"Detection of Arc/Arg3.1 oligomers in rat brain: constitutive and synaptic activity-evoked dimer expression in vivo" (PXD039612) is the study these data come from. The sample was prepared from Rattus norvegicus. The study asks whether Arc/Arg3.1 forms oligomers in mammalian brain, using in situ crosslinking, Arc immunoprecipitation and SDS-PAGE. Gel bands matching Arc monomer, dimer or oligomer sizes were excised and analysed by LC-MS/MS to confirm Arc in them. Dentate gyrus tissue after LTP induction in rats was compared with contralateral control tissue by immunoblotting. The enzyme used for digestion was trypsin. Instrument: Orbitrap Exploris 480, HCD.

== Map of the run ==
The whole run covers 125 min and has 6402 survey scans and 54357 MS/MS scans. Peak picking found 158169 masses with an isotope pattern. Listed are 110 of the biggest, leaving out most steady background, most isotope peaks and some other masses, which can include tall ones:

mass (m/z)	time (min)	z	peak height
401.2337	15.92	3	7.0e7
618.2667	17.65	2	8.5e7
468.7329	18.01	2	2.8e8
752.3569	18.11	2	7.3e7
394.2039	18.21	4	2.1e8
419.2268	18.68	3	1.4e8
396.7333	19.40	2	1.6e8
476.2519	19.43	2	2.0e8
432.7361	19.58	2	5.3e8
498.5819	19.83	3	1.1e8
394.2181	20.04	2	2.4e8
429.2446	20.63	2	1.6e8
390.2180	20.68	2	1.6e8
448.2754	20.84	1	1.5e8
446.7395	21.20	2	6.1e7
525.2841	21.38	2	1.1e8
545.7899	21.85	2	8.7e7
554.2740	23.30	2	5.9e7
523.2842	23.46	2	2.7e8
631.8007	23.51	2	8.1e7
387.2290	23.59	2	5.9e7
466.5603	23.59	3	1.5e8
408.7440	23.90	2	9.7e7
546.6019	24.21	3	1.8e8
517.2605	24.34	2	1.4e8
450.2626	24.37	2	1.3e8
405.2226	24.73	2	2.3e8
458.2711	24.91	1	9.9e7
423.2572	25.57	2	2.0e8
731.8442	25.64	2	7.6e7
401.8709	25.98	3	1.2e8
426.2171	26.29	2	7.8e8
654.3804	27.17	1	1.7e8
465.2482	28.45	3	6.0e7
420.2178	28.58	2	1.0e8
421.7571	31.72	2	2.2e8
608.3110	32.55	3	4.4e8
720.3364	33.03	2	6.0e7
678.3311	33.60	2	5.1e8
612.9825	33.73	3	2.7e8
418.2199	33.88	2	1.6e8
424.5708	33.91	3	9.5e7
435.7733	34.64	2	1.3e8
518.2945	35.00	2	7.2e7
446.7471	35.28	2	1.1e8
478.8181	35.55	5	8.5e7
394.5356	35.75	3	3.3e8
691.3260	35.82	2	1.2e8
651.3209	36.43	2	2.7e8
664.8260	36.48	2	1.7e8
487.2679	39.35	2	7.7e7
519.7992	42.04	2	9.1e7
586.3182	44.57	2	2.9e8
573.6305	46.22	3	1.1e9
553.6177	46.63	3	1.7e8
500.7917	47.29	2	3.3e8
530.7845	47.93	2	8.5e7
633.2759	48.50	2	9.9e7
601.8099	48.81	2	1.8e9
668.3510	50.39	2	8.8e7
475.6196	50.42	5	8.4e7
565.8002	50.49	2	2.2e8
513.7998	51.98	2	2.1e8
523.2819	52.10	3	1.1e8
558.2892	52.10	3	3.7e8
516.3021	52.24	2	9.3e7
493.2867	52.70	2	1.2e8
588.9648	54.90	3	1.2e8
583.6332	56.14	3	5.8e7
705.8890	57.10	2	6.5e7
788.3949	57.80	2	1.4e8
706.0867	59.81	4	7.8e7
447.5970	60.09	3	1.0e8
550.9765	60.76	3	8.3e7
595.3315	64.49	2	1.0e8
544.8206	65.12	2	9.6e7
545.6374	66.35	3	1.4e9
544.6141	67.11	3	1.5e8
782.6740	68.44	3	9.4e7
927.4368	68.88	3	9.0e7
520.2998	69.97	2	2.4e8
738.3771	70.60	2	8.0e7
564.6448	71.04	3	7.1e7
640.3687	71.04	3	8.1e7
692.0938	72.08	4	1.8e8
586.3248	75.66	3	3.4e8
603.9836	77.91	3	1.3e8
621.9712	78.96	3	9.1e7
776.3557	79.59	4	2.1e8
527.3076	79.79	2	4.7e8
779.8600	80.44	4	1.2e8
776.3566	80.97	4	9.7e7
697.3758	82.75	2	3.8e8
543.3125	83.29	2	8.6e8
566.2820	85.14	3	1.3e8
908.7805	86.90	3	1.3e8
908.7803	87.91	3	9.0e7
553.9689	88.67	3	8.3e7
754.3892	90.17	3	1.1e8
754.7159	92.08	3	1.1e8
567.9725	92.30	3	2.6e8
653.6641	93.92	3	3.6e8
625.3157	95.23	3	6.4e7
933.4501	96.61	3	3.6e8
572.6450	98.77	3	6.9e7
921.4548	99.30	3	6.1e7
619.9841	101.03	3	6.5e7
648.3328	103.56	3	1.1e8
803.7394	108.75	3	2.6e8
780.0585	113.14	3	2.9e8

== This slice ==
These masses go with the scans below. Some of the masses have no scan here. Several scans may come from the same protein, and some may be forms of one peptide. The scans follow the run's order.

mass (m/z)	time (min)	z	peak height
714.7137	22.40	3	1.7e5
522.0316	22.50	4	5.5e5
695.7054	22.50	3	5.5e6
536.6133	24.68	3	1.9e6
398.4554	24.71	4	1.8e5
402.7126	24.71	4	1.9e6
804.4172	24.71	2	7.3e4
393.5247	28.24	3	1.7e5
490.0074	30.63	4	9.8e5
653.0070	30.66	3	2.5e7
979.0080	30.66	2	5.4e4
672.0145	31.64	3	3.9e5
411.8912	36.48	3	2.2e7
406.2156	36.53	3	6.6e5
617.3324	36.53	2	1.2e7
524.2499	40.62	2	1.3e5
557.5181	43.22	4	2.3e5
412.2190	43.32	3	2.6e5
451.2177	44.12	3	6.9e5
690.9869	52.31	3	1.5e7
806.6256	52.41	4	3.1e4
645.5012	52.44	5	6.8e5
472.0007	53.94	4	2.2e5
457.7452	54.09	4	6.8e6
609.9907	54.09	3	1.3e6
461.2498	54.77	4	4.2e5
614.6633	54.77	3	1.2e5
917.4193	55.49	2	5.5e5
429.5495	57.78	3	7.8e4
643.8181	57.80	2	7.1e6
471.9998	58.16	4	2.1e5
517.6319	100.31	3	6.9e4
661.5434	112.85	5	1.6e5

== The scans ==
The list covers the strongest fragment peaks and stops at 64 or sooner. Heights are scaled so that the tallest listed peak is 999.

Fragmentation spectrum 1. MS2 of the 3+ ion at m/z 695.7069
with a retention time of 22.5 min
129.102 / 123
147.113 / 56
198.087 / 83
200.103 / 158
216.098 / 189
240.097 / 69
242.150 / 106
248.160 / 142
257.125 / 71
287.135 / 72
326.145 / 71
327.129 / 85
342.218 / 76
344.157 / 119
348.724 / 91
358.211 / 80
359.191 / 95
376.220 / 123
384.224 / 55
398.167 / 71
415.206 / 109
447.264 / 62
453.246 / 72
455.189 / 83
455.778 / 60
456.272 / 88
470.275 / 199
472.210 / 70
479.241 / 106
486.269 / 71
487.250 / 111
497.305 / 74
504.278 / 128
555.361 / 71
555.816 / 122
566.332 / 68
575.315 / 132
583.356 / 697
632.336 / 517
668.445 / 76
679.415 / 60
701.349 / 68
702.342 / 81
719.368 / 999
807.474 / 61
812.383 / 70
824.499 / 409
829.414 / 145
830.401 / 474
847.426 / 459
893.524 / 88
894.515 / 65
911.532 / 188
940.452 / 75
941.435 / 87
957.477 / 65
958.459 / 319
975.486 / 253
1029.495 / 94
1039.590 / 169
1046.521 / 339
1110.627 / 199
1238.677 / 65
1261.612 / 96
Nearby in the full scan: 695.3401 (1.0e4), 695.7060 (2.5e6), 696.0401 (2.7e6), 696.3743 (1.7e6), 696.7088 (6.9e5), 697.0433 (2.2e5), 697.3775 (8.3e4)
First choice: KAAAQLLQSQAQQSGAQQTK
Probability: 0.99
Source protein: Septin-11 (Septin11, B3GNI6)
Annotated peaks: 147.113 = y1 | 248.160 = y2 | 376.220 = y3 | 504.278 = y4 | 575.315 = y5 | 632.336 = y6 | 719.368 = y7 | 847.426 = y8 | 975.486 = y9 | 1046.521 = y10 | 1261.612 = y12 | 470.275 = b5 | 583.356 = b6 | 348.724 = b7++ | 824.499 = b8 | 911.532 = b9 | 456.272 = b9++ | 1039.590 = b10 | 1110.627 = b11 | 555.816 = b11++ | 1238.677 = b12 | 129.102 = y1-H2O | 358.211 = y3-H2O | 359.191 = y3-NH3 | 486.269 = y4-H2O | 487.250 = y4-NH3 | 702.342 = y7-NH3 | 829.414 = y8-H2O | 830.401 = y8-NH3 | 957.477 = y9-H2O | 958.459 = y9-NH3 | 479.241 = y9-H2O++ | 1029.495 = y10-NH3 | 453.246 = b5-NH3 | 566.332 = b6-NH3 | 679.415 = b7-NH3 | 807.474 = b8-NH3 | 893.524 = b9-H2O | 447.264 = b9-H2O++ | 555.361 = a6 | 198.087 = int QS-H2O | 200.103 = int AQ | 216.098 = int QS | 242.150 = int QL | 257.125 = int QQ | 287.135 = int SQA | 326.145 = int QSQ-H2O | 344.157 = int QSQ | 384.224 = int AAQL

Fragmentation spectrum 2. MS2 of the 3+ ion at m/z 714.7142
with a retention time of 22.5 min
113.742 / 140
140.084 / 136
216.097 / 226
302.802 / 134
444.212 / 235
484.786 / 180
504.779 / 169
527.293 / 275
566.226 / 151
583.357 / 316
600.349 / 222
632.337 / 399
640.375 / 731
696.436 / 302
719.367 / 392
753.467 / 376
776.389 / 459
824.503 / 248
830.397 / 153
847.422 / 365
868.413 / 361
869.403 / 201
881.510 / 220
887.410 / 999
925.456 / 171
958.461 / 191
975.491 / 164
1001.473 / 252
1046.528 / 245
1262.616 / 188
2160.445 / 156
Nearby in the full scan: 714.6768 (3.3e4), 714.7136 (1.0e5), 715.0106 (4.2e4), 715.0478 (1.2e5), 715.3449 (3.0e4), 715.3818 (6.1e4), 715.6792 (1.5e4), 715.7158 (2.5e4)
Compared with scan 1, the neutral mass is about 57.02 Da heavier. The peaks in common include scan 1's y6, y7, y8, y9 and y10. Shifted by that mass, divided by the ion's charge: scan 1's b5 to 527.293, b6 to 640.375, b8 to 881.510, b9++ to 484.786.
First choice: (cam)-KAAAQLLQSQAQQSGAQQTK
Probability: 0.50
Could also be: K(cam)AAAQLLQSQAQQSGAQQTK (prob. 0.20)
Too few site-determining ions to place the modification firmly.
Source protein: Septin-11 (Septin11, B3GNI6), if the peptide is right
Annotated peaks for the first candidate: 632.337 = y6 | 719.367 = y7 | 847.422 = y8 | 975.491 = y9 | 1046.528 = y10 | 527.293 = b5 | 640.375 = b6 | 753.467 = b7 | 881.510 = b8 | 484.786 = b9++ | 830.397 = y8-NH3 | 958.461 = y9-NH3 | 216.097 = int QS

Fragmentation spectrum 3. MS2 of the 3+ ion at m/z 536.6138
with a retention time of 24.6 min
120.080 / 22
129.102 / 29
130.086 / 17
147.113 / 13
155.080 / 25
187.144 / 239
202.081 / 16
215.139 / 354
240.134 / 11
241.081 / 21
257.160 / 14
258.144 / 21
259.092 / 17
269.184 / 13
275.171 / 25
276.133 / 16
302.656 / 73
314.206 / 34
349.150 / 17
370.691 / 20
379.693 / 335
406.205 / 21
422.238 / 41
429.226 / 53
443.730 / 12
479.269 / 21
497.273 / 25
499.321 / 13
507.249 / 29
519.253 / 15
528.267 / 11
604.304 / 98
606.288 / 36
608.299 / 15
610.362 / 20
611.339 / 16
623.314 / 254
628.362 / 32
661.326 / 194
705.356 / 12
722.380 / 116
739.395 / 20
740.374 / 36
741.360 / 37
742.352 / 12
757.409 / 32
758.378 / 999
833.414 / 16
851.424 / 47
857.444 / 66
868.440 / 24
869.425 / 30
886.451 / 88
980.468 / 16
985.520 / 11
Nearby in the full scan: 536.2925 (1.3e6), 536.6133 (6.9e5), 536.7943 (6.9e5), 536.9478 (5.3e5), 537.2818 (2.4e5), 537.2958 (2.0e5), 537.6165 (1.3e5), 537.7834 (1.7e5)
First choice: KKELEEEVSNFQK
Probability: 0.99
Source protein: Septin-11 (Septin11, B3GNI6)
Annotated peaks: 147.113 = y1 | 275.171 = y2 | 422.238 = y3 | 623.314 = y5 | 722.380 = y6 | 851.424 = y7 | 980.468 = y8 | 740.374 = y12++ | 129.102 = b2++ | 499.321 = b4 | 628.362 = b5 | 757.409 = b6 | 886.451 = b7 | 443.730 = b7++ | 985.520 = b8 | 130.086 = y1-NH3 | 257.160 = y2-H2O | 258.144 = y2-NH3 | 519.253 = y4-NH3 | 606.288 = y5-NH3 | 705.356 = y6-NH3 | 833.414 = y7-H2O | 610.362 = b5-H2O | 611.339 = b5-NH3 | 739.395 = b6-H2O | 370.691 = b6-NH3++ | 868.440 = b7-H2O | 869.425 = b7-NH3 | 528.267 = b9-NH3++ | 349.150 = int SNF | 120.080 = F immonium

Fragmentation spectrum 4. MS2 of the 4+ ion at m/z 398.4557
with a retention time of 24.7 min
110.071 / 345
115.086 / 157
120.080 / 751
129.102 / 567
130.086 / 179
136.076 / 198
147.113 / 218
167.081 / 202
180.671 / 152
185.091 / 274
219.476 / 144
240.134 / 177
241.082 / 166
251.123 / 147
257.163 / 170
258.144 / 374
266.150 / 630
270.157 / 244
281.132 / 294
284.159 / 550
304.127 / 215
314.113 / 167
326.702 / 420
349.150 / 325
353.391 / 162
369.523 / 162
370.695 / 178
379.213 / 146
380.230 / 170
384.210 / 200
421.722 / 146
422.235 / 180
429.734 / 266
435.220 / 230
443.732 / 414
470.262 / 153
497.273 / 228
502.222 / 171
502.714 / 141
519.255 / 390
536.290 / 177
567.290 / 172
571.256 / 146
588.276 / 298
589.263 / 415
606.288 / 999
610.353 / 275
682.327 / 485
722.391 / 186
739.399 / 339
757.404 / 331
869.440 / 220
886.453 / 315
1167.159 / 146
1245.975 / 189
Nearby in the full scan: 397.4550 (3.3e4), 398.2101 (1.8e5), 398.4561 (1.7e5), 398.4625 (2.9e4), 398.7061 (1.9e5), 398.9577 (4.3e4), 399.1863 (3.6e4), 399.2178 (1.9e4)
First choice: not identified

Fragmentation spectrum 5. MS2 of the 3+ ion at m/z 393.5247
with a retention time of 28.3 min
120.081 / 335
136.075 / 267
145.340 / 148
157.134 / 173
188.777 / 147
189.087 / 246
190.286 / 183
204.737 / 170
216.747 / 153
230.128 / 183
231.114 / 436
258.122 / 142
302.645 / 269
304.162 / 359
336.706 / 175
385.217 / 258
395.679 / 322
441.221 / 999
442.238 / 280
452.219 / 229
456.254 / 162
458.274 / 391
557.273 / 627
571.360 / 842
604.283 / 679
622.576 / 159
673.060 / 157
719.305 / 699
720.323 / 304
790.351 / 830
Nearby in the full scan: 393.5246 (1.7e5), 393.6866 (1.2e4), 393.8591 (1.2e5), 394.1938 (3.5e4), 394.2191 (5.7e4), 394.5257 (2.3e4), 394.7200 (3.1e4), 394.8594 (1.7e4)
First choice: QFLADYHER
Probability: 0.99
Source protein: Serine protease HTR4 (Htra4, D3ZKF5)
Annotated peaks: 304.162 = y2 | 441.221 = y3 | 604.283 = y4 | 302.645 = y4++ | 719.305 = y5 | 790.351 = y6 | 395.679 = y6++ | 452.219 = y7++ | 258.122 = b2-H2O | 442.238 = b4-H2O | 557.273 = b5-H2O | 720.323 = b6-H2O | 120.081 = F immonium | 136.075 = Y immonium

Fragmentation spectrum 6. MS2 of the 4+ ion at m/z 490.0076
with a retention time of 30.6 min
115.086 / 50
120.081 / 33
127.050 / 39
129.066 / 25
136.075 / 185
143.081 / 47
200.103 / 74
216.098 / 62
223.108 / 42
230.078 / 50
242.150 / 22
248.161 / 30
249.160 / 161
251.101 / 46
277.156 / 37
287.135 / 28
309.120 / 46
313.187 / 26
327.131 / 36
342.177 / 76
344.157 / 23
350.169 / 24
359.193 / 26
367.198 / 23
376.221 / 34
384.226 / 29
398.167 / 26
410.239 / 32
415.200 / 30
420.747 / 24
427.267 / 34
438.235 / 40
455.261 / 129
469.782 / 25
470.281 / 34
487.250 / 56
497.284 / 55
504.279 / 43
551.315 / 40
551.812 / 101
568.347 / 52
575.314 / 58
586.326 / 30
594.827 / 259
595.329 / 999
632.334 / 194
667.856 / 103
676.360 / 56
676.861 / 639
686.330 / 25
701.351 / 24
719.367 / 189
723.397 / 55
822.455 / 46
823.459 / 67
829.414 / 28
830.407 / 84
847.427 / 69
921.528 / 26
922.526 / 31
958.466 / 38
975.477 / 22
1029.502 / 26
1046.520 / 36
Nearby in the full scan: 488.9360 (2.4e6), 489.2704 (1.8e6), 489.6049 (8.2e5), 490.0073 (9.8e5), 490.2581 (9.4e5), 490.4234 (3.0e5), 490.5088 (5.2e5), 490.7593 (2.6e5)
Compared with scan 1, the neutral mass is about 128.10 Da lighter. Recurring here: scan 1's y3, y4, y5, y6, y7, y8, y9 and y10. Shifted by that mass: scan 1's b5 to 342.177 (b4 here), b6 to 455.261 (b5 here).
First choice: AAAQLLQSQAQQSGAQQTK
Probability: 0.99
Source protein: Septin-11 (Septin11, B3GNI6)
Annotated peaks: 248.161 = y2 | 376.221 = y3 | 504.279 = y4 | 575.314 = y5 | 632.334 = y6 | 719.367 = y7 | 847.427 = y8 | 975.477 = y9 | 1046.520 = y10 | 143.081 = b2 | 342.177 = b4 | 455.261 = b5 | 568.347 = b6 | 359.193 = y3-NH3 | 487.250 = y4-NH3 | 701.351 = y7-H2O | 829.414 = y8-H2O | 958.466 = y9-NH3 | 1029.502 = y10-NH3 | 686.330 = y13-H2O++ | 438.235 = b5-NH3 | 551.315 = b6-NH3 | 115.086 = a2 | 427.267 = a5 | 216.098 = int SGA | 287.135 = int SQA | 313.187 = int AQL | 344.157 = int QSQ | 384.226 = int AAQL

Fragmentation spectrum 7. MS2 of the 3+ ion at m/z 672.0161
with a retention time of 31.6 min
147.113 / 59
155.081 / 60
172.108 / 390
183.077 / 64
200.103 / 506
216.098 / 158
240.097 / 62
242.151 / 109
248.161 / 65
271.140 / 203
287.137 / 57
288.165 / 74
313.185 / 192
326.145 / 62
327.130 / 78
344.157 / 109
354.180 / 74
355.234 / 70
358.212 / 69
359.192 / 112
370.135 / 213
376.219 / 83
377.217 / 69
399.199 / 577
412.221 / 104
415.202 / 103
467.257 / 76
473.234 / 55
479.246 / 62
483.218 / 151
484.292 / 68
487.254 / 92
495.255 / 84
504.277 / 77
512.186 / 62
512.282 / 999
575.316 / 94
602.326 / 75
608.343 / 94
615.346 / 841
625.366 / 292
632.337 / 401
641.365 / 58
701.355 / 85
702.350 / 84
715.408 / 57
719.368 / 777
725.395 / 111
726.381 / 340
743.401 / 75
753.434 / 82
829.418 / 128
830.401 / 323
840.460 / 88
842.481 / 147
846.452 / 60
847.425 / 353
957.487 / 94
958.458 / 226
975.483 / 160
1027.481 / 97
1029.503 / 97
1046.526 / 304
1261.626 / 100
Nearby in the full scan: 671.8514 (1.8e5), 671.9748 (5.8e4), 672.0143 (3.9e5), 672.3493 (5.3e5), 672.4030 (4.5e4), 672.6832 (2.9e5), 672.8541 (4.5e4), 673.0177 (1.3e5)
Relative to scan 6, the neutral mass is about 57.03 Da heavier. Recurring here: scan 6's y3, y4, y5, y6, y7, y8, y9 and y10. Shifted by that mass: that scan's b2 to 200.103, b4 to 399.199, b5 to 512.282, b6 to 625.366.
First choice: (cam)-AAAQLLQSQAQQSGAQQTK
Probability: 0.75
Source protein: Septin-11 (Septin11, B3GNI6), if the peptide is right
Annotated peaks: 147.113 = y1 | 248.161 = y2 | 376.219 = y3 | 504.277 = y4 | 575.316 = y5 | 288.165 = y5++ | 632.337 = y6 | 719.368 = y7 | 847.425 = y8 | 975.483 = y9 | 1046.526 = y10 | 1261.626 = y12 | 200.103 = b2 | 271.140 = b3 | 399.199 = b4 | 512.282 = b5 | 625.366 = b6 | 753.434 = b7 | 840.460 = b8 | 358.212 = y3-H2O | 359.192 = y3-NH3 | 487.254 = y4-NH3 | 701.355 = y7-H2O | 702.350 = y7-NH3 | 829.418 = y8-H2O | 830.401 = y8-NH3 | 957.487 = y9-H2O | 958.458 = y9-NH3 | 479.246 = y9-H2O++ | 1029.503 = y10-NH3 | 495.255 = b5-NH3 | 608.343 = b6-NH3 | 172.108 = a2 | 484.292 = a5 | 216.098 = int QS | 242.151 = int QL | 287.137 = int SQA | 313.185 = int AQL | 326.145 = int QSQ-H2O | 344.157 = int QSQ | 355.234 = int QLL

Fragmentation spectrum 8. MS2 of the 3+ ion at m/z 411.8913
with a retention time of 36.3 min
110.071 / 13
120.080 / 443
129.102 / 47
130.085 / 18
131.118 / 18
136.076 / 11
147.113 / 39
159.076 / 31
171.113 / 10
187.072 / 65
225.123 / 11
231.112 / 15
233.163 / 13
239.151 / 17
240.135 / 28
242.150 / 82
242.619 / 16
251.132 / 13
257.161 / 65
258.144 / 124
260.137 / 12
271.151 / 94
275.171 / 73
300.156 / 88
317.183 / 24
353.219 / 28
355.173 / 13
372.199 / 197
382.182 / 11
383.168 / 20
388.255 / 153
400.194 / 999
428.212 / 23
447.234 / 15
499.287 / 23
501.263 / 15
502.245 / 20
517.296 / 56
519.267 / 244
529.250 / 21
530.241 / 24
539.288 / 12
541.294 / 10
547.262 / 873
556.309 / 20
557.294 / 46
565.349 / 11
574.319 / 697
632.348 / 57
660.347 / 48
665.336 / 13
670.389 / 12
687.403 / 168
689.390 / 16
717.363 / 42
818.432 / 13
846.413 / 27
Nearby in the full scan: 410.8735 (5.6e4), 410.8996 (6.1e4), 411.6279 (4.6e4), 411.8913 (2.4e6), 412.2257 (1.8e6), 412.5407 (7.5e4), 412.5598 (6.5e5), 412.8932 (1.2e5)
First choice: RNEFLGELQK
Probability: 0.99
Source protein: Septin-11 (Septin11, B3GNI6)
Annotated peaks: 147.113 = y1 | 275.171 = y2 | 388.255 = y3 | 517.296 = y4 | 574.319 = y5 | 687.403 = y6 | 271.151 = b2 | 400.194 = b3 | 547.262 = b4 | 660.347 = b5 | 717.363 = b6 | 846.413 = b7 | 129.102 = y1-H2O | 130.085 = y1-NH3 | 257.161 = y2-H2O | 258.144 = y2-NH3 | 499.287 = y4-H2O | 556.309 = y5-H2O | 557.294 = y5-NH3 | 382.182 = b3-H2O | 383.168 = b3-NH3 | 529.250 = b4-H2O | 530.241 = b4-NH3 | 372.199 = a3 | 519.267 = a4 | 632.348 = a5 | 159.076 = int GE-CO | 171.113 = int LG | 187.072 = int GE | 242.150 = int LQ | 300.156 = int LGE | 428.212 = int GELQ | 120.080 = F immonium

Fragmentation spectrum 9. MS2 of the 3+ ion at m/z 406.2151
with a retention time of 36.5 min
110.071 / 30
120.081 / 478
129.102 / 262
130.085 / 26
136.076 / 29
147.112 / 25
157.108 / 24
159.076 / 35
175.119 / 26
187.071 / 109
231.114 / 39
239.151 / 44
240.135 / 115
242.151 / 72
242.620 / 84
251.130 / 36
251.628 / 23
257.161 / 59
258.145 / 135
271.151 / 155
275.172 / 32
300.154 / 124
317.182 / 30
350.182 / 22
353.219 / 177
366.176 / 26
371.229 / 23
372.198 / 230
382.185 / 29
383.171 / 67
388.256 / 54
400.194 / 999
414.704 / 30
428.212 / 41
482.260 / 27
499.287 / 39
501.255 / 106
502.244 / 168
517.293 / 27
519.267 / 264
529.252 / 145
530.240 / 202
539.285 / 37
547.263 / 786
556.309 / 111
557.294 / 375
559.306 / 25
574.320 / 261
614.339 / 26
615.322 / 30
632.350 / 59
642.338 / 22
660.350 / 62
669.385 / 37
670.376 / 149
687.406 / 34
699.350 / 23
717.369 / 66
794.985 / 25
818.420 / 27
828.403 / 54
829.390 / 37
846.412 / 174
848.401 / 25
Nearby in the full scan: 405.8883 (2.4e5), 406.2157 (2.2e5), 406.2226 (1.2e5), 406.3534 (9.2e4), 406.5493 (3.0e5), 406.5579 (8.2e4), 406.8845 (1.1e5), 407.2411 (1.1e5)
First choice: RNEFLGELQ(-nh3)K
Probability: 0.50
Source protein: Septin-11 (Septin11, B3GNI6), if the peptide is right
Annotated peaks: 147.112 = y1 | 258.145 = y2 | 371.229 = y3 | 557.294 = y5 | 670.376 = y6 | 271.151 = b2 | 400.194 = b3 | 547.263 = b4 | 660.350 = b5 | 717.369 = b6 | 846.412 = b7 | 129.102 = y1-H2O | 130.085 = y1-NH3 | 240.135 = y2-H2O | 353.219 = y3-H2O | 482.260 = y4-H2O | 539.285 = y5-H2O | 382.185 = b3-H2O | 383.171 = b3-NH3 | 529.252 = b4-H2O | 530.240 = b4-NH3 | 642.338 = b5-H2O | 350.182 = b6-H2O++ | 828.403 = b7-H2O | 829.390 = b7-NH3 | 414.704 = b7-H2O++ | 372.198 = a3 | 519.267 = a4 | 632.350 = a5 | 818.420 = a7 | 159.076 = int GE-CO | 187.071 = int GE | 300.154 = int LGE | 120.081 = F immonium

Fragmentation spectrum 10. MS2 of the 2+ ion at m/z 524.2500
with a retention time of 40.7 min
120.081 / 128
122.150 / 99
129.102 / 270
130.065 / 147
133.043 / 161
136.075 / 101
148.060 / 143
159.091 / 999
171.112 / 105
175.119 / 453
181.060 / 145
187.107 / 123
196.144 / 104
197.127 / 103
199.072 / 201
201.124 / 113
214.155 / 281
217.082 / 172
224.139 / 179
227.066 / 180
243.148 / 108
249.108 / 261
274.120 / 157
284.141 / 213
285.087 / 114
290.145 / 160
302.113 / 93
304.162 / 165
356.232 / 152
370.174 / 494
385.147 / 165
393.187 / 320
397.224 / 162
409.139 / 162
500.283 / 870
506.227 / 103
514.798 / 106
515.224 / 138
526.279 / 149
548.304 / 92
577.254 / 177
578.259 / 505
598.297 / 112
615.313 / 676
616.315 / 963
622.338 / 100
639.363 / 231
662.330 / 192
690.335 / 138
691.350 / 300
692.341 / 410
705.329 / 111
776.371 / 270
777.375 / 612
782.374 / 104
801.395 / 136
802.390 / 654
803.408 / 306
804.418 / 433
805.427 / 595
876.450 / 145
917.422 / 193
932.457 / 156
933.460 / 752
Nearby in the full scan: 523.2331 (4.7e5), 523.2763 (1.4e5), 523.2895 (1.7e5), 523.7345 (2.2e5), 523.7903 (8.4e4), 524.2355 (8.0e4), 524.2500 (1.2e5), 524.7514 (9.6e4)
First choice: KNPWLC(cam)TE
Probability: 0.90
Source protein: Septin-11 (Septin11, B3GNI6)
Annotated peaks: 148.060 = y1 | 249.108 = y2 | 409.139 = y3 | 243.148 = b2 | 526.279 = b4 | 639.363 = b5 | 622.338 = b5-NH3 | 782.374 = b6-NH3 | 133.043 = C(cam) immonium | 159.091 = W immonium

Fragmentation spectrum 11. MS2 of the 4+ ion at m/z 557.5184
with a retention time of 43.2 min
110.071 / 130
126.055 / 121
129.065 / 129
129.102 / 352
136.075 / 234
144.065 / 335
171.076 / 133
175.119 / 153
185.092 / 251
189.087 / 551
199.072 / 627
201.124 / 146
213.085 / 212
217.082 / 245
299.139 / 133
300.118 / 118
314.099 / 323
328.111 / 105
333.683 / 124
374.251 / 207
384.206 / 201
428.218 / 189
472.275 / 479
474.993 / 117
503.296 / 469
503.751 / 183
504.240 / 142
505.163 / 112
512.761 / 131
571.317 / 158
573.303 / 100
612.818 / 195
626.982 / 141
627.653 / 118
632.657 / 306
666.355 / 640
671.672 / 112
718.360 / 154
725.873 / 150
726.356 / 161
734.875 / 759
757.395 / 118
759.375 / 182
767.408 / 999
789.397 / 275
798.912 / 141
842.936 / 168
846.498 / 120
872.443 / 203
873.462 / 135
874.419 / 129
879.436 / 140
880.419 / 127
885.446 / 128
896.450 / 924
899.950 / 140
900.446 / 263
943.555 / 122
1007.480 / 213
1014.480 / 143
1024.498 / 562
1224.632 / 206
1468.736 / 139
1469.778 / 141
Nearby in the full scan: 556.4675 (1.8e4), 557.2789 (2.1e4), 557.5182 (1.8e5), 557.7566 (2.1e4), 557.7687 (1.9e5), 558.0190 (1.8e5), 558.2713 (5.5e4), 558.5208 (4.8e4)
First choice: DTDPDSKPFSLQETYEAKR
Probability: 0.99
Source protein: Septin-11 (Septin11, B3GNI6)
Annotated peaks: 175.119 = y1 | 374.251 = y3 | 503.296 = y4 | 666.355 = y5 | 333.683 = y5++ | 767.408 = y6 | 384.206 = y6++ | 896.450 = y7 | 1024.498 = y8 | 512.761 = y8++ | 1224.632 = y10 | 612.818 = y10++ | 1468.736 = y12 | 734.875 = y12++ | 798.912 = y13++ | 899.950 = y15++ | 632.657 = y16+++ | 217.082 = b2 | 879.436 = y7-NH3 | 1007.480 = y8-NH3 | 503.751 = y8-H2O++ | 504.240 = y8-NH3++ | 725.873 = y12-H2O++ | 726.356 = y12-NH3++ | 199.072 = b2-H2O | 314.099 = b3-H2O | 189.087 = a2 | 185.092 = int DP-CO | 201.124 = int SL | 213.085 = int DP | 300.118 = int PDS | 573.303 = int PFSLQ | 136.075 = Y immonium | 900.446 = y15++ isotope

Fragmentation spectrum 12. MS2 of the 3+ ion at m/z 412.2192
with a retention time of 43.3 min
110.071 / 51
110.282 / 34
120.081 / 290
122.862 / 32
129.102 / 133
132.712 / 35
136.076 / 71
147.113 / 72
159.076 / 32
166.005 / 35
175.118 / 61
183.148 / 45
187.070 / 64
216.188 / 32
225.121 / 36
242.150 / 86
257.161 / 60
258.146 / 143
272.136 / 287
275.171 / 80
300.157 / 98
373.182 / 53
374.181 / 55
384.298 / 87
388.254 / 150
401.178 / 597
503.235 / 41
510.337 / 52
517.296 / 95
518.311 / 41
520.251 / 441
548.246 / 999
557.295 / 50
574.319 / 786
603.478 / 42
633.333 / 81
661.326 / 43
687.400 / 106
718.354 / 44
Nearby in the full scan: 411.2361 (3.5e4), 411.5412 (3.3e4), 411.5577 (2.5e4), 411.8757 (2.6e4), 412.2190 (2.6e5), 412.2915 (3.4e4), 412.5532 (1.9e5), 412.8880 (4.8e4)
Relative to scan 8, this peptide measures about 0.98 Da heavier. The peaks in common include scan 8's y1, y2, y3, y4, y5 and y6. Moved by the same mass: scan 8's b2 to 272.136, b3 to 401.178, b4 to 548.246, b5 to 661.326, b6 to 718.354.
First choice: RN(deam)EFLGELQK
Probability: 0.99
Source protein: Septin-11 (Septin11, B3GNI6)
Annotated peaks: 147.113 = y1 | 275.171 = y2 | 388.254 = y3 | 517.296 = y4 | 574.319 = y5 | 687.400 = y6 | 272.136 = b2 | 401.178 = b3 | 548.246 = b4 | 661.326 = b5 | 718.354 = b6 | 129.102 = y1-H2O | 257.161 = y2-H2O | 258.146 = y2-NH3 | 557.295 = y5-NH3 | 373.182 = a3 | 520.251 = a4 | 633.333 = a5 | 159.076 = int GE-CO | 187.070 = int GE | 242.150 = int LQ | 300.157 = int LGE | 120.081 = F immonium

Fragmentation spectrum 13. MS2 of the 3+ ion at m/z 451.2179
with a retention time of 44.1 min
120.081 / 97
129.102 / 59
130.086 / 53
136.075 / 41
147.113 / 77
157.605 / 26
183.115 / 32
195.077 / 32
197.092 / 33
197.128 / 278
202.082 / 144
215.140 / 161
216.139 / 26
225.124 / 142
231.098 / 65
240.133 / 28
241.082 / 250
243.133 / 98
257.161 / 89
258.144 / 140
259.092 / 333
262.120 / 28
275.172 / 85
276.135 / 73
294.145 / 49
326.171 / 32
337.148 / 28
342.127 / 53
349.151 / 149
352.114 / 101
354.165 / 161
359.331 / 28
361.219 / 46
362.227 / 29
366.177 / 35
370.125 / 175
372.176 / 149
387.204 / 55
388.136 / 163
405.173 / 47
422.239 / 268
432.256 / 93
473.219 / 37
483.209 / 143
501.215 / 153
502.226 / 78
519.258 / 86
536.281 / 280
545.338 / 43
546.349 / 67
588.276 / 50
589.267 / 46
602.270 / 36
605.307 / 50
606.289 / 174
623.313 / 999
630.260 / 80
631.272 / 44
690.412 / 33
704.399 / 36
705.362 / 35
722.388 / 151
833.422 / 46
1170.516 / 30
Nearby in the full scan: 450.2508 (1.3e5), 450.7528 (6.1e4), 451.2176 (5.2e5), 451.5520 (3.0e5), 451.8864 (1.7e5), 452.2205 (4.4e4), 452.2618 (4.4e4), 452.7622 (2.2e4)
Relative to scan 3, the neutral mass is about 256.19 Da lighter. Shared peaks include that scan's y1, y2, y3, y5 and y6. Moved by the same mass: scan 3's b4 to 243.133 (b2 here), b5 to 372.176 (b3 here), b6 to 501.215 (b4 here), b7 to 630.260 (b5 here).
First choice: ELEEEVSNFQK
Probability: 0.99
Source protein: Septin-11 (Septin11, B3GNI6)
Annotated peaks: 147.113 = y1 | 275.172 = y2 | 422.239 = y3 | 536.281 = y4 | 623.313 = y5 | 722.388 = y6 | 243.133 = b2 | 372.176 = b3 | 501.215 = b4 | 630.260 = b5 | 129.102 = y1-H2O | 130.086 = y1-NH3 | 257.161 = y2-H2O | 258.144 = y2-NH3 | 519.258 = y4-NH3 | 605.307 = y5-H2O | 606.289 = y5-NH3 | 705.362 = y6-NH3 | 833.422 = y7-H2O | 225.124 = b2-H2O | 354.165 = b3-H2O | 483.209 = b4-H2O | 215.140 = a2 | 473.219 = a4 | 202.082 = int SN | 231.098 = int EE-CO | 241.082 = int EE-H2O | 259.092 = int EE | 262.120 = int NF | 276.135 = int FQ | 349.151 = int SNF | 370.125 = int EEE-H2O | 388.136 = int EEE | 120.081 = F immonium

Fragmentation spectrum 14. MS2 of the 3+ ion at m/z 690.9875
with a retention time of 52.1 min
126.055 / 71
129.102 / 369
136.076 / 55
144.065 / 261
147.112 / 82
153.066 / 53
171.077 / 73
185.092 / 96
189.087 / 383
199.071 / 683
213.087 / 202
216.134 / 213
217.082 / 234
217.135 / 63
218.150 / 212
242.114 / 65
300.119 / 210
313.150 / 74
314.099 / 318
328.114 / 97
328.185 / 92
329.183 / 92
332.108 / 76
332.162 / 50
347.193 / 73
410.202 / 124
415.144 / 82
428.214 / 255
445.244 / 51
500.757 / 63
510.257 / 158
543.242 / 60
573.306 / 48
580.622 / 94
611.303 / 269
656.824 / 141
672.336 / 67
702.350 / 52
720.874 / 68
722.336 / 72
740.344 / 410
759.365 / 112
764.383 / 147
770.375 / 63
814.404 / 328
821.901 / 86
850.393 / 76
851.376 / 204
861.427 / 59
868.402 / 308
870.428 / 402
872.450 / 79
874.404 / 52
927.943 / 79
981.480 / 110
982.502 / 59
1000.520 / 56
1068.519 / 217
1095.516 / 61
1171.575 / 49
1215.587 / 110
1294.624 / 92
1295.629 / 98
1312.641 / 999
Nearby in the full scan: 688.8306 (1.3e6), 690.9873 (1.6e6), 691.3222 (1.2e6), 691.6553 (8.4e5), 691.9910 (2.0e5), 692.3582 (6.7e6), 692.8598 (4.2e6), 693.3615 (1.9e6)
Against scan 11, the neutral mass is about 156.10 Da lighter. Shared peaks include that scan's b2. Moved by the same mass: that scan's y3 to 218.150 (y2 here), y4 to 347.193 (y3 here), y5 to 510.257 (y4 here), y6 to 611.303 (y5 here), y7 to 740.344 (y6 here).
First choice: DTDPDSKPFSLQETYEAK
Probability: 0.99
Source protein: Septin-11 (Septin11, B3GNI6)
Annotated peaks: 147.112 = y1 | 218.150 = y2 | 347.193 = y3 | 510.257 = y4 | 611.303 = y5 | 740.344 = y6 | 868.402 = y7 | 981.480 = y8 | 1068.519 = y9 | 1215.587 = y10 | 1312.641 = y11 | 656.824 = y11++ | 720.874 = y12++ | 764.383 = y13++ | 821.901 = y14++ | 870.428 = y15++ | 580.622 = y15+++ | 927.943 = y16++ | 217.082 = b2 | 332.108 = b3 | 129.102 = y1-H2O | 329.183 = y3-H2O | 722.336 = y6-H2O | 850.393 = y7-H2O | 851.376 = y7-NH3 | 1294.624 = y11-H2O | 861.427 = y15-H2O++ | 199.071 = b2-H2O | 314.099 = b3-H2O | 189.087 = a2 | 185.092 = int DP-CO | 213.087 = int DP | 216.134 = int SK | 300.119 = int PDS | 328.114 = int DPD | 332.162 = int PFS | 415.144 = int DPDS | 428.214 = int PDSK | 445.244 = int PFSL | 573.306 = int PFSLQ | 672.336 = int PDSKPF | 702.350 = int PFSLQE | 136.076 = Y immonium | 1295.629 = y11-H2O isotope

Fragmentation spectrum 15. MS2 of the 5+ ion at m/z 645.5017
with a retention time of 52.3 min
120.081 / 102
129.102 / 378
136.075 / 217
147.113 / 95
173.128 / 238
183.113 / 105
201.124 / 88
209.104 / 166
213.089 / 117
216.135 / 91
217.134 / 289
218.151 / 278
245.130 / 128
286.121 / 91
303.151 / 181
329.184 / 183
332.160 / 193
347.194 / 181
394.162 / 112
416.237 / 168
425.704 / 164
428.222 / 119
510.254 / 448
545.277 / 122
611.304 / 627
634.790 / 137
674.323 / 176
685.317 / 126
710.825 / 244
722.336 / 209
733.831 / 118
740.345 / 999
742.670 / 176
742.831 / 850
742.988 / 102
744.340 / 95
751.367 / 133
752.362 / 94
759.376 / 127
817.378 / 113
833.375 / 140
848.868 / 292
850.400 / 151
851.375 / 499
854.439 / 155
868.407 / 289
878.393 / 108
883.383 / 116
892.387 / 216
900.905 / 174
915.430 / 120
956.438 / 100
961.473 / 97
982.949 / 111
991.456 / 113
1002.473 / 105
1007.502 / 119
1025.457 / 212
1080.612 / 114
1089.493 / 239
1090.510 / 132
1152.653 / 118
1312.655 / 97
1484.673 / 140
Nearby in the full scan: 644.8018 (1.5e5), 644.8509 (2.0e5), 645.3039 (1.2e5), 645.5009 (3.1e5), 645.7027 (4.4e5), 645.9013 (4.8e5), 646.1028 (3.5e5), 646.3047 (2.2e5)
Relative to scan 14, the neutral mass is about 1152.53 Da heavier. The peaks in common include that scan's y1, y2, y3, y4, y5, y6, y7 and y11.
First choice: C(cam)K(me)LEEM(ox)GFKDTDPDSKPFSLQETYEAK
Probability: 0.90
Source protein: Septin-11 (Septin11, B3GNI6)
Annotated peaks: 147.113 = y1 | 218.151 = y2 | 347.194 = y3 | 510.254 = y4 | 611.304 = y5 | 740.345 = y6 | 868.407 = y7 | 1312.655 = y11 | 303.151 = b2 | 416.237 = b3 | 545.277 = b4 | 674.323 = b5 | 878.393 = b7 | 1025.457 = b8 | 634.790 = b10++ | 685.317 = b11++ | 1484.673 = b12 | 742.831 = b12++ | 848.868 = b14++ | 892.387 = b15++ | 956.438 = b16++ | 129.102 = y1-H2O | 201.124 = y2-NH3 | 329.184 = y3-H2O | 722.336 = y6-H2O | 850.400 = y7-H2O | 851.375 = y7-NH3 | 425.704 = y7-H2O++ | 286.121 = b2-NH3 | 733.831 = b12-H2O++ | 883.383 = b15-H2O++ | 213.089 = int DP | 216.135 = int SK | 217.134 = int PF-CO | 245.130 = int PF | 394.162 = int ETY | 120.081 = F immonium | 136.075 = Y immonium

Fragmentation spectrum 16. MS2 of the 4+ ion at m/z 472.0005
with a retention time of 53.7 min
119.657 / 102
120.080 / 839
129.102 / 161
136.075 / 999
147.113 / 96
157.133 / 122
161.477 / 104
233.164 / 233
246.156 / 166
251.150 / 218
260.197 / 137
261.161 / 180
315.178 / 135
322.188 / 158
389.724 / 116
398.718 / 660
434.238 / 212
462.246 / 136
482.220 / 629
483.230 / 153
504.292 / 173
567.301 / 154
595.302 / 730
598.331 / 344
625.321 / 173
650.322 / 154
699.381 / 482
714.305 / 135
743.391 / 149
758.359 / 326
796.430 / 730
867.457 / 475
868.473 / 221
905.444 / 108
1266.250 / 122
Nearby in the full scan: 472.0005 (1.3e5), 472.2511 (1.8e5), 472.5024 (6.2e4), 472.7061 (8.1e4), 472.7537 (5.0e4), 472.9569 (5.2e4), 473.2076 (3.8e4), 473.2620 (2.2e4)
First choice: IHAC(cam)LYFIAPTGH(cam)SLK
Probability: 0.70
Source protein: Septin-11 (Septin11, B3GNI6), if the peptide is right
Annotated peaks: 147.113 = y1 | 260.197 = y2 | 598.331 = y5 | 699.381 = y6 | 796.430 = y7 | 398.718 = y7++ | 867.457 = y8 | 434.238 = y8++ | 251.150 = b2 | 322.188 = b3 | 482.220 = b4 | 595.302 = b5 | 758.359 = b6 | 905.444 = b7 | 129.102 = y1-H2O | 233.164 = int FI-CO | 261.161 = int FI | 650.322 = int PTGH(cam)SL | 120.080 = F immonium | 136.075 = Y immonium

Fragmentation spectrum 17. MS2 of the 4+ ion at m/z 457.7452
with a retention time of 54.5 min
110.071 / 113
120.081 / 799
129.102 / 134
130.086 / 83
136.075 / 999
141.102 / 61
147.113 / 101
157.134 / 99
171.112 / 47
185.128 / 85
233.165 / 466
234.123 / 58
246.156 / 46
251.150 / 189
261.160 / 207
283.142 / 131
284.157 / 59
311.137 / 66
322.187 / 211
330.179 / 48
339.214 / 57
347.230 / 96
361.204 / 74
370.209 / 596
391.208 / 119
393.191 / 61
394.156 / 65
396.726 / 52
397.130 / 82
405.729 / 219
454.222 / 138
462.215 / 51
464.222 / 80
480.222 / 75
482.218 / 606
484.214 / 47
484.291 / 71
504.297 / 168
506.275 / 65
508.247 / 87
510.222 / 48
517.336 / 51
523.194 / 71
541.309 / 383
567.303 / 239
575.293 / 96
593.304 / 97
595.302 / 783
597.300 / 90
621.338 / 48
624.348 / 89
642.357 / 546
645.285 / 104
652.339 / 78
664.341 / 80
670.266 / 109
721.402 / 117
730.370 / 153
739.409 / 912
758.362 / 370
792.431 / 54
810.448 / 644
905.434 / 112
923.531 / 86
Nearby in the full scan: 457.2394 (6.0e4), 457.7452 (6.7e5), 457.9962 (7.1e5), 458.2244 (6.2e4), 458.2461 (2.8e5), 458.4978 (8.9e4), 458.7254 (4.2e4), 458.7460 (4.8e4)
First choice: IHAC(cam)LYFIAPTGHSLK
Probability: 0.99
Source protein: Septin-11 (Septin11, B3GNI6)
Annotated peaks: 147.113 = y1 | 347.230 = y3 | 484.291 = y4 | 541.309 = y5 | 642.357 = y6 | 739.409 = y7 | 370.209 = y7++ | 810.448 = y8 | 405.729 = y8++ | 923.531 = y9 | 251.150 = b2 | 322.187 = b3 | 482.218 = b4 | 595.302 = b5 | 758.362 = b6 | 905.434 = b7 | 129.102 = y1-H2O | 130.086 = y1-NH3 | 624.348 = y6-H2O | 721.402 = y7-H2O | 361.204 = y7-H2O++ | 792.431 = y8-H2O | 396.726 = y8-H2O++ | 454.222 = a4 | 567.303 = a5 | 730.370 = a6 | 157.134 = int IA-CO | 185.128 = int IA | 233.165 = int FI-CO | 261.160 = int FI | 283.142 = int YF-CO | 311.137 = int YF | 393.191 = int PTGH | 480.222 = int PTGHS | 593.304 = int PTGHSL | 110.071 = H immonium | 120.081 = F immonium | 136.075 = Y immonium

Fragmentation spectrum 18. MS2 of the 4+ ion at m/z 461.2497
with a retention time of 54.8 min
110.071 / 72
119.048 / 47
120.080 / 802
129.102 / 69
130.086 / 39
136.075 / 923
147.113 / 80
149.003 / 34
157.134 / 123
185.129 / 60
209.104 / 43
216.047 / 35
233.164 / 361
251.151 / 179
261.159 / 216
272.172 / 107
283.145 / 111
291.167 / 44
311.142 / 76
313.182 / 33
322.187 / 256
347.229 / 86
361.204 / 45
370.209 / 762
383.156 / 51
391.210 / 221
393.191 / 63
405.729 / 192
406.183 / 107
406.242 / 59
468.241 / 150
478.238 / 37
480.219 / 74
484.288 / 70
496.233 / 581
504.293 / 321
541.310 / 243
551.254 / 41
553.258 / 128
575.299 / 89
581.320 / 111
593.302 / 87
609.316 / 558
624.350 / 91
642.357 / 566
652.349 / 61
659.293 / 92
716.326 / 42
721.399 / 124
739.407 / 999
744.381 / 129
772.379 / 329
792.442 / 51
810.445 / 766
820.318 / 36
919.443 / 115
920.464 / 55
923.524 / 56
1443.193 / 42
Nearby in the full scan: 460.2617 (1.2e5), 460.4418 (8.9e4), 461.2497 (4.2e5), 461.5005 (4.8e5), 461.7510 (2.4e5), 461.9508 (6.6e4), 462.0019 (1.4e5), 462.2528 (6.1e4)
Against scan 17, the neutral mass is about 14.02 Da heavier. Recurring here: scan 17's y4, y5, y6, y7, y7++, y8, y8++ and y9. Moved by the same mass: scan 17's b4 to 496.233, b5 to 609.316, b6 to 772.379, b7 to 919.443.
First choice: IHAC(pam)LYFIAPTGHSLK
Probability: 0.90
Source protein: Septin-11 (Septin11, B3GNI6)
Annotated peaks: 147.113 = y1 | 347.229 = y3 | 484.288 = y4 | 541.310 = y5 | 642.357 = y6 | 739.407 = y7 | 370.209 = y7++ | 810.445 = y8 | 405.729 = y8++ | 923.524 = y9 | 251.151 = b2 | 322.187 = b3 | 496.233 = b4 | 609.316 = b5 | 772.379 = b6 | 919.443 = b7 | 129.102 = y1-H2O | 130.086 = y1-NH3 | 624.350 = y6-H2O | 721.399 = y7-H2O | 361.204 = y7-H2O++ | 792.442 = y8-H2O | 468.241 = a4 | 581.320 = a5 | 744.381 = a6 | 157.134 = int IA-CO | 185.129 = int IA | 209.104 = int HA | 233.164 = int FI-CO | 261.159 = int FI | 283.145 = int YF-CO | 311.142 = int YF | 393.191 = int PTGH | 480.219 = int PTGHS | 593.302 = int PTGHSL | 110.071 = H immonium | 120.080 = F immonium | 136.075 = Y immonium

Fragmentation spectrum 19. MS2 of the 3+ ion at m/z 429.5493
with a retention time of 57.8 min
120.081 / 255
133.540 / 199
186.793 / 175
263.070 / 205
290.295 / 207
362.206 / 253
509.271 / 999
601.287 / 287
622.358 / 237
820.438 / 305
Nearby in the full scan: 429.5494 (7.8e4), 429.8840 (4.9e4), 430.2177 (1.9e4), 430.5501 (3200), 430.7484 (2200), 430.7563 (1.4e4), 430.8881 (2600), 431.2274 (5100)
First choice: STLM(ox)DTLFNTK
Probability: 0.90
Source protein: Septin-11 (Septin11, B3GNI6)
Annotated peaks: 362.206 = y3 | 509.271 = y4 | 622.358 = y5 | 601.287 = b6-CH4SO | 263.070 = int M(ox)D | 120.081 = F immonium

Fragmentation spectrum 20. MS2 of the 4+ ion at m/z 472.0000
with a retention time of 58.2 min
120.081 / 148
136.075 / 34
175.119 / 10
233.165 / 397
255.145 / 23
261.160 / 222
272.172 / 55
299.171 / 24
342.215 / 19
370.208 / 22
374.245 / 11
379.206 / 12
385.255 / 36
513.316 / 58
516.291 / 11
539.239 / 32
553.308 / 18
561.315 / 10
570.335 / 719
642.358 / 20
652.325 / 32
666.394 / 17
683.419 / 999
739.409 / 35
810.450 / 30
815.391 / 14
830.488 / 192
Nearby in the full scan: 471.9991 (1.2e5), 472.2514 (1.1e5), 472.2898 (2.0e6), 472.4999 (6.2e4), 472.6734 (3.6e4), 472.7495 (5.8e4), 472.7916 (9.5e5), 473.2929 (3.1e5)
First choice: (cam)-IHAC(cam)LYFIAPTGHSLK
Probability: 0.30
Could also be: IH(cam)AC(cam)LYFIAPTGHSLK (prob. 0.10)
Too few site-determining ions to place the modification firmly.
Source protein: Septin-11 (Septin11, B3GNI6), if the peptide is right
Annotated peaks for the first candidate: 642.358 = y6 | 739.409 = y7 | 370.208 = y7++ | 810.450 = y8 | 379.206 = b3 | 539.239 = b4 | 652.325 = b5 | 815.391 = b6 | 120.081 = F immonium | 136.075 = Y immonium

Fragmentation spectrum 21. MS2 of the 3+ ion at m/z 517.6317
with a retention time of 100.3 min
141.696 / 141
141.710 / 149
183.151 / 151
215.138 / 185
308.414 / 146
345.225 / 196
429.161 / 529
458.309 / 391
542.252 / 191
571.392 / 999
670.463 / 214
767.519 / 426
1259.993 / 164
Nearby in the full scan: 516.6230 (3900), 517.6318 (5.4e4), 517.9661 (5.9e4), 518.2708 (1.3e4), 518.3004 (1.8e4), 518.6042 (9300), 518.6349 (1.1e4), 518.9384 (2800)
First choice: IEPDTDLPVLLLGR
Probability: 0.90
Source protein: Serine protease HTR4 (Htra4, D3ZKF5)
Annotated peaks: 345.225 = y3 | 458.309 = y4 | 571.392 = y5 | 670.463 = y6 | 767.519 = y7 | 215.138 = a2 | 429.161 = int PDTD

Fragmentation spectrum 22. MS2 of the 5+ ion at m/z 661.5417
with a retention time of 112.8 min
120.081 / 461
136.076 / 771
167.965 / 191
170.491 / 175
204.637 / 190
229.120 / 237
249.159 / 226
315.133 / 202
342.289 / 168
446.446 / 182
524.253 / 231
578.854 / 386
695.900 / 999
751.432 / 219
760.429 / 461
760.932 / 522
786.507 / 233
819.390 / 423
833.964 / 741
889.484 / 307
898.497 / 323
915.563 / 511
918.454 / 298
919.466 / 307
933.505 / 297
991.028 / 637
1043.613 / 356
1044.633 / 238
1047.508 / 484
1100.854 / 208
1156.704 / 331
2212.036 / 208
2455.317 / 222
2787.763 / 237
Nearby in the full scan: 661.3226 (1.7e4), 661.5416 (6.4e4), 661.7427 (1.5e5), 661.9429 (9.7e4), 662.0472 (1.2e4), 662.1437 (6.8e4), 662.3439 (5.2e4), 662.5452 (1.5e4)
First choice: DDSYKPIVEYIDAQFEAYLQEELKIKR
Probability: 0.90
Source protein: Septin-11 (Septin11, B3GNI6)
Annotated peaks: 786.507 = y6 | 915.563 = y7 | 1043.613 = y8 | 1156.704 = y9 | 578.854 = y9++ | 695.900 = y11++ | 760.429 = y12++ | 833.964 = y13++ | 933.505 = y15++ | 991.028 = y16++ | 819.390 = b7 | 918.454 = b8 | 1047.508 = b9 | 524.253 = b9++ | 751.432 = y12-H2O++ | 889.484 = y14-NH3++ | 229.120 = int VE | 120.081 = F immonium | 136.076 = Y immonium | 760.932 = y12++ isotope

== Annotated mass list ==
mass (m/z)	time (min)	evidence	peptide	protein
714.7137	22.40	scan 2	(cam)-KAAAQLLQSQAQQSGAQQTK (uncertain)	Septin11, if the peptide is right
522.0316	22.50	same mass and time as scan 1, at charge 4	KAAAQLLQSQAQQSGAQQTK	Septin11
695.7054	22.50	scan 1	KAAAQLLQSQAQQSGAQQTK	Septin11
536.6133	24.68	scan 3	KKELEEEVSNFQK	Septin11
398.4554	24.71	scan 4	unassigned	-
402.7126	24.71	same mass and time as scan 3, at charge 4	KKELEEEVSNFQK	Septin11
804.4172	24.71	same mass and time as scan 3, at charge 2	KKELEEEVSNFQK	Septin11
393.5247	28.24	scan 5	QFLADYHER	Htra4
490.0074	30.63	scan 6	AAAQLLQSQAQQSGAQQTK	Septin11
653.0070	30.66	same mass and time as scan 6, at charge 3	AAAQLLQSQAQQSGAQQTK	Septin11
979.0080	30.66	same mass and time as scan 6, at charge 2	AAAQLLQSQAQQSGAQQTK	Septin11
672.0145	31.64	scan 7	(cam)-AAAQLLQSQAQQSGAQQTK (uncertain)	Septin11, if the peptide is right
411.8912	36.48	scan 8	RNEFLGELQK	Septin11
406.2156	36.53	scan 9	RNEFLGELQ(-nh3)K (only a guess)	Septin11, if the peptide is right
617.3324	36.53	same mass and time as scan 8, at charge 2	RNEFLGELQK	Septin11
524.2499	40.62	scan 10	KNPWLC(cam)TE	Septin11
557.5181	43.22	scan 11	DTDPDSKPFSLQETYEAKR	Septin11
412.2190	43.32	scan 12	RN(deam)EFLGELQK	Septin11
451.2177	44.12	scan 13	ELEEEVSNFQK	Septin11
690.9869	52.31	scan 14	DTDPDSKPFSLQETYEAK	Septin11
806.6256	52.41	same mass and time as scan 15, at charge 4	C(cam)K(me)LEEM(ox)GFKDTDPDSKPFSLQETYEAK	Septin11
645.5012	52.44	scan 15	C(cam)K(me)LEEM(ox)GFKDTDPDSKPFSLQETYEAK	Septin11
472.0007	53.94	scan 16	IHAC(cam)LYFIAPTGH(cam)SLK (uncertain)	Septin11, if the peptide is right
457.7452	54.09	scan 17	IHAC(cam)LYFIAPTGHSLK	Septin11
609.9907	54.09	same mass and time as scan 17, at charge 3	IHAC(cam)LYFIAPTGHSLK	Septin11
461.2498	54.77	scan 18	IHAC(pam)LYFIAPTGHSLK	Septin11
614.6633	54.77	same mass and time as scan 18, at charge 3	IHAC(pam)LYFIAPTGHSLK	Septin11
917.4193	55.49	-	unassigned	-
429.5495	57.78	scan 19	STLM(ox)DTLFNTK	Septin11
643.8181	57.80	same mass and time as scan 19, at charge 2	STLM(ox)DTLFNTK	Septin11
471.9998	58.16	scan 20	(cam)-IHAC(cam)LYFIAPTGHSLK (only a guess)	Septin11, if the peptide is right
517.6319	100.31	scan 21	IEPDTDLPVLLLGR	Htra4
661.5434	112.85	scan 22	DDSYKPIVEYIDAQFEAYLQEELKIKR	Septin11

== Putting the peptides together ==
- Scans 1, 3, 6, 8, 10, 11, 12, 13, 14, 15, 17, 18, 19 and 22: 12 peptides of Septin-11 (Septin11, B3GNI6). These scans cover residues 55-65, 111-137, 147-162, 300-336, 385-397, 399-418 and 424-431 of its 431 residues. Scans 2, 7, 9, 16 and 20 may belong here too.
- Scans 5 and 21: 2 peptides of Serine protease HTR4 (Htra4, D3ZKF5). These scans cover residues 265-278 and 371-379 of its 488 residues.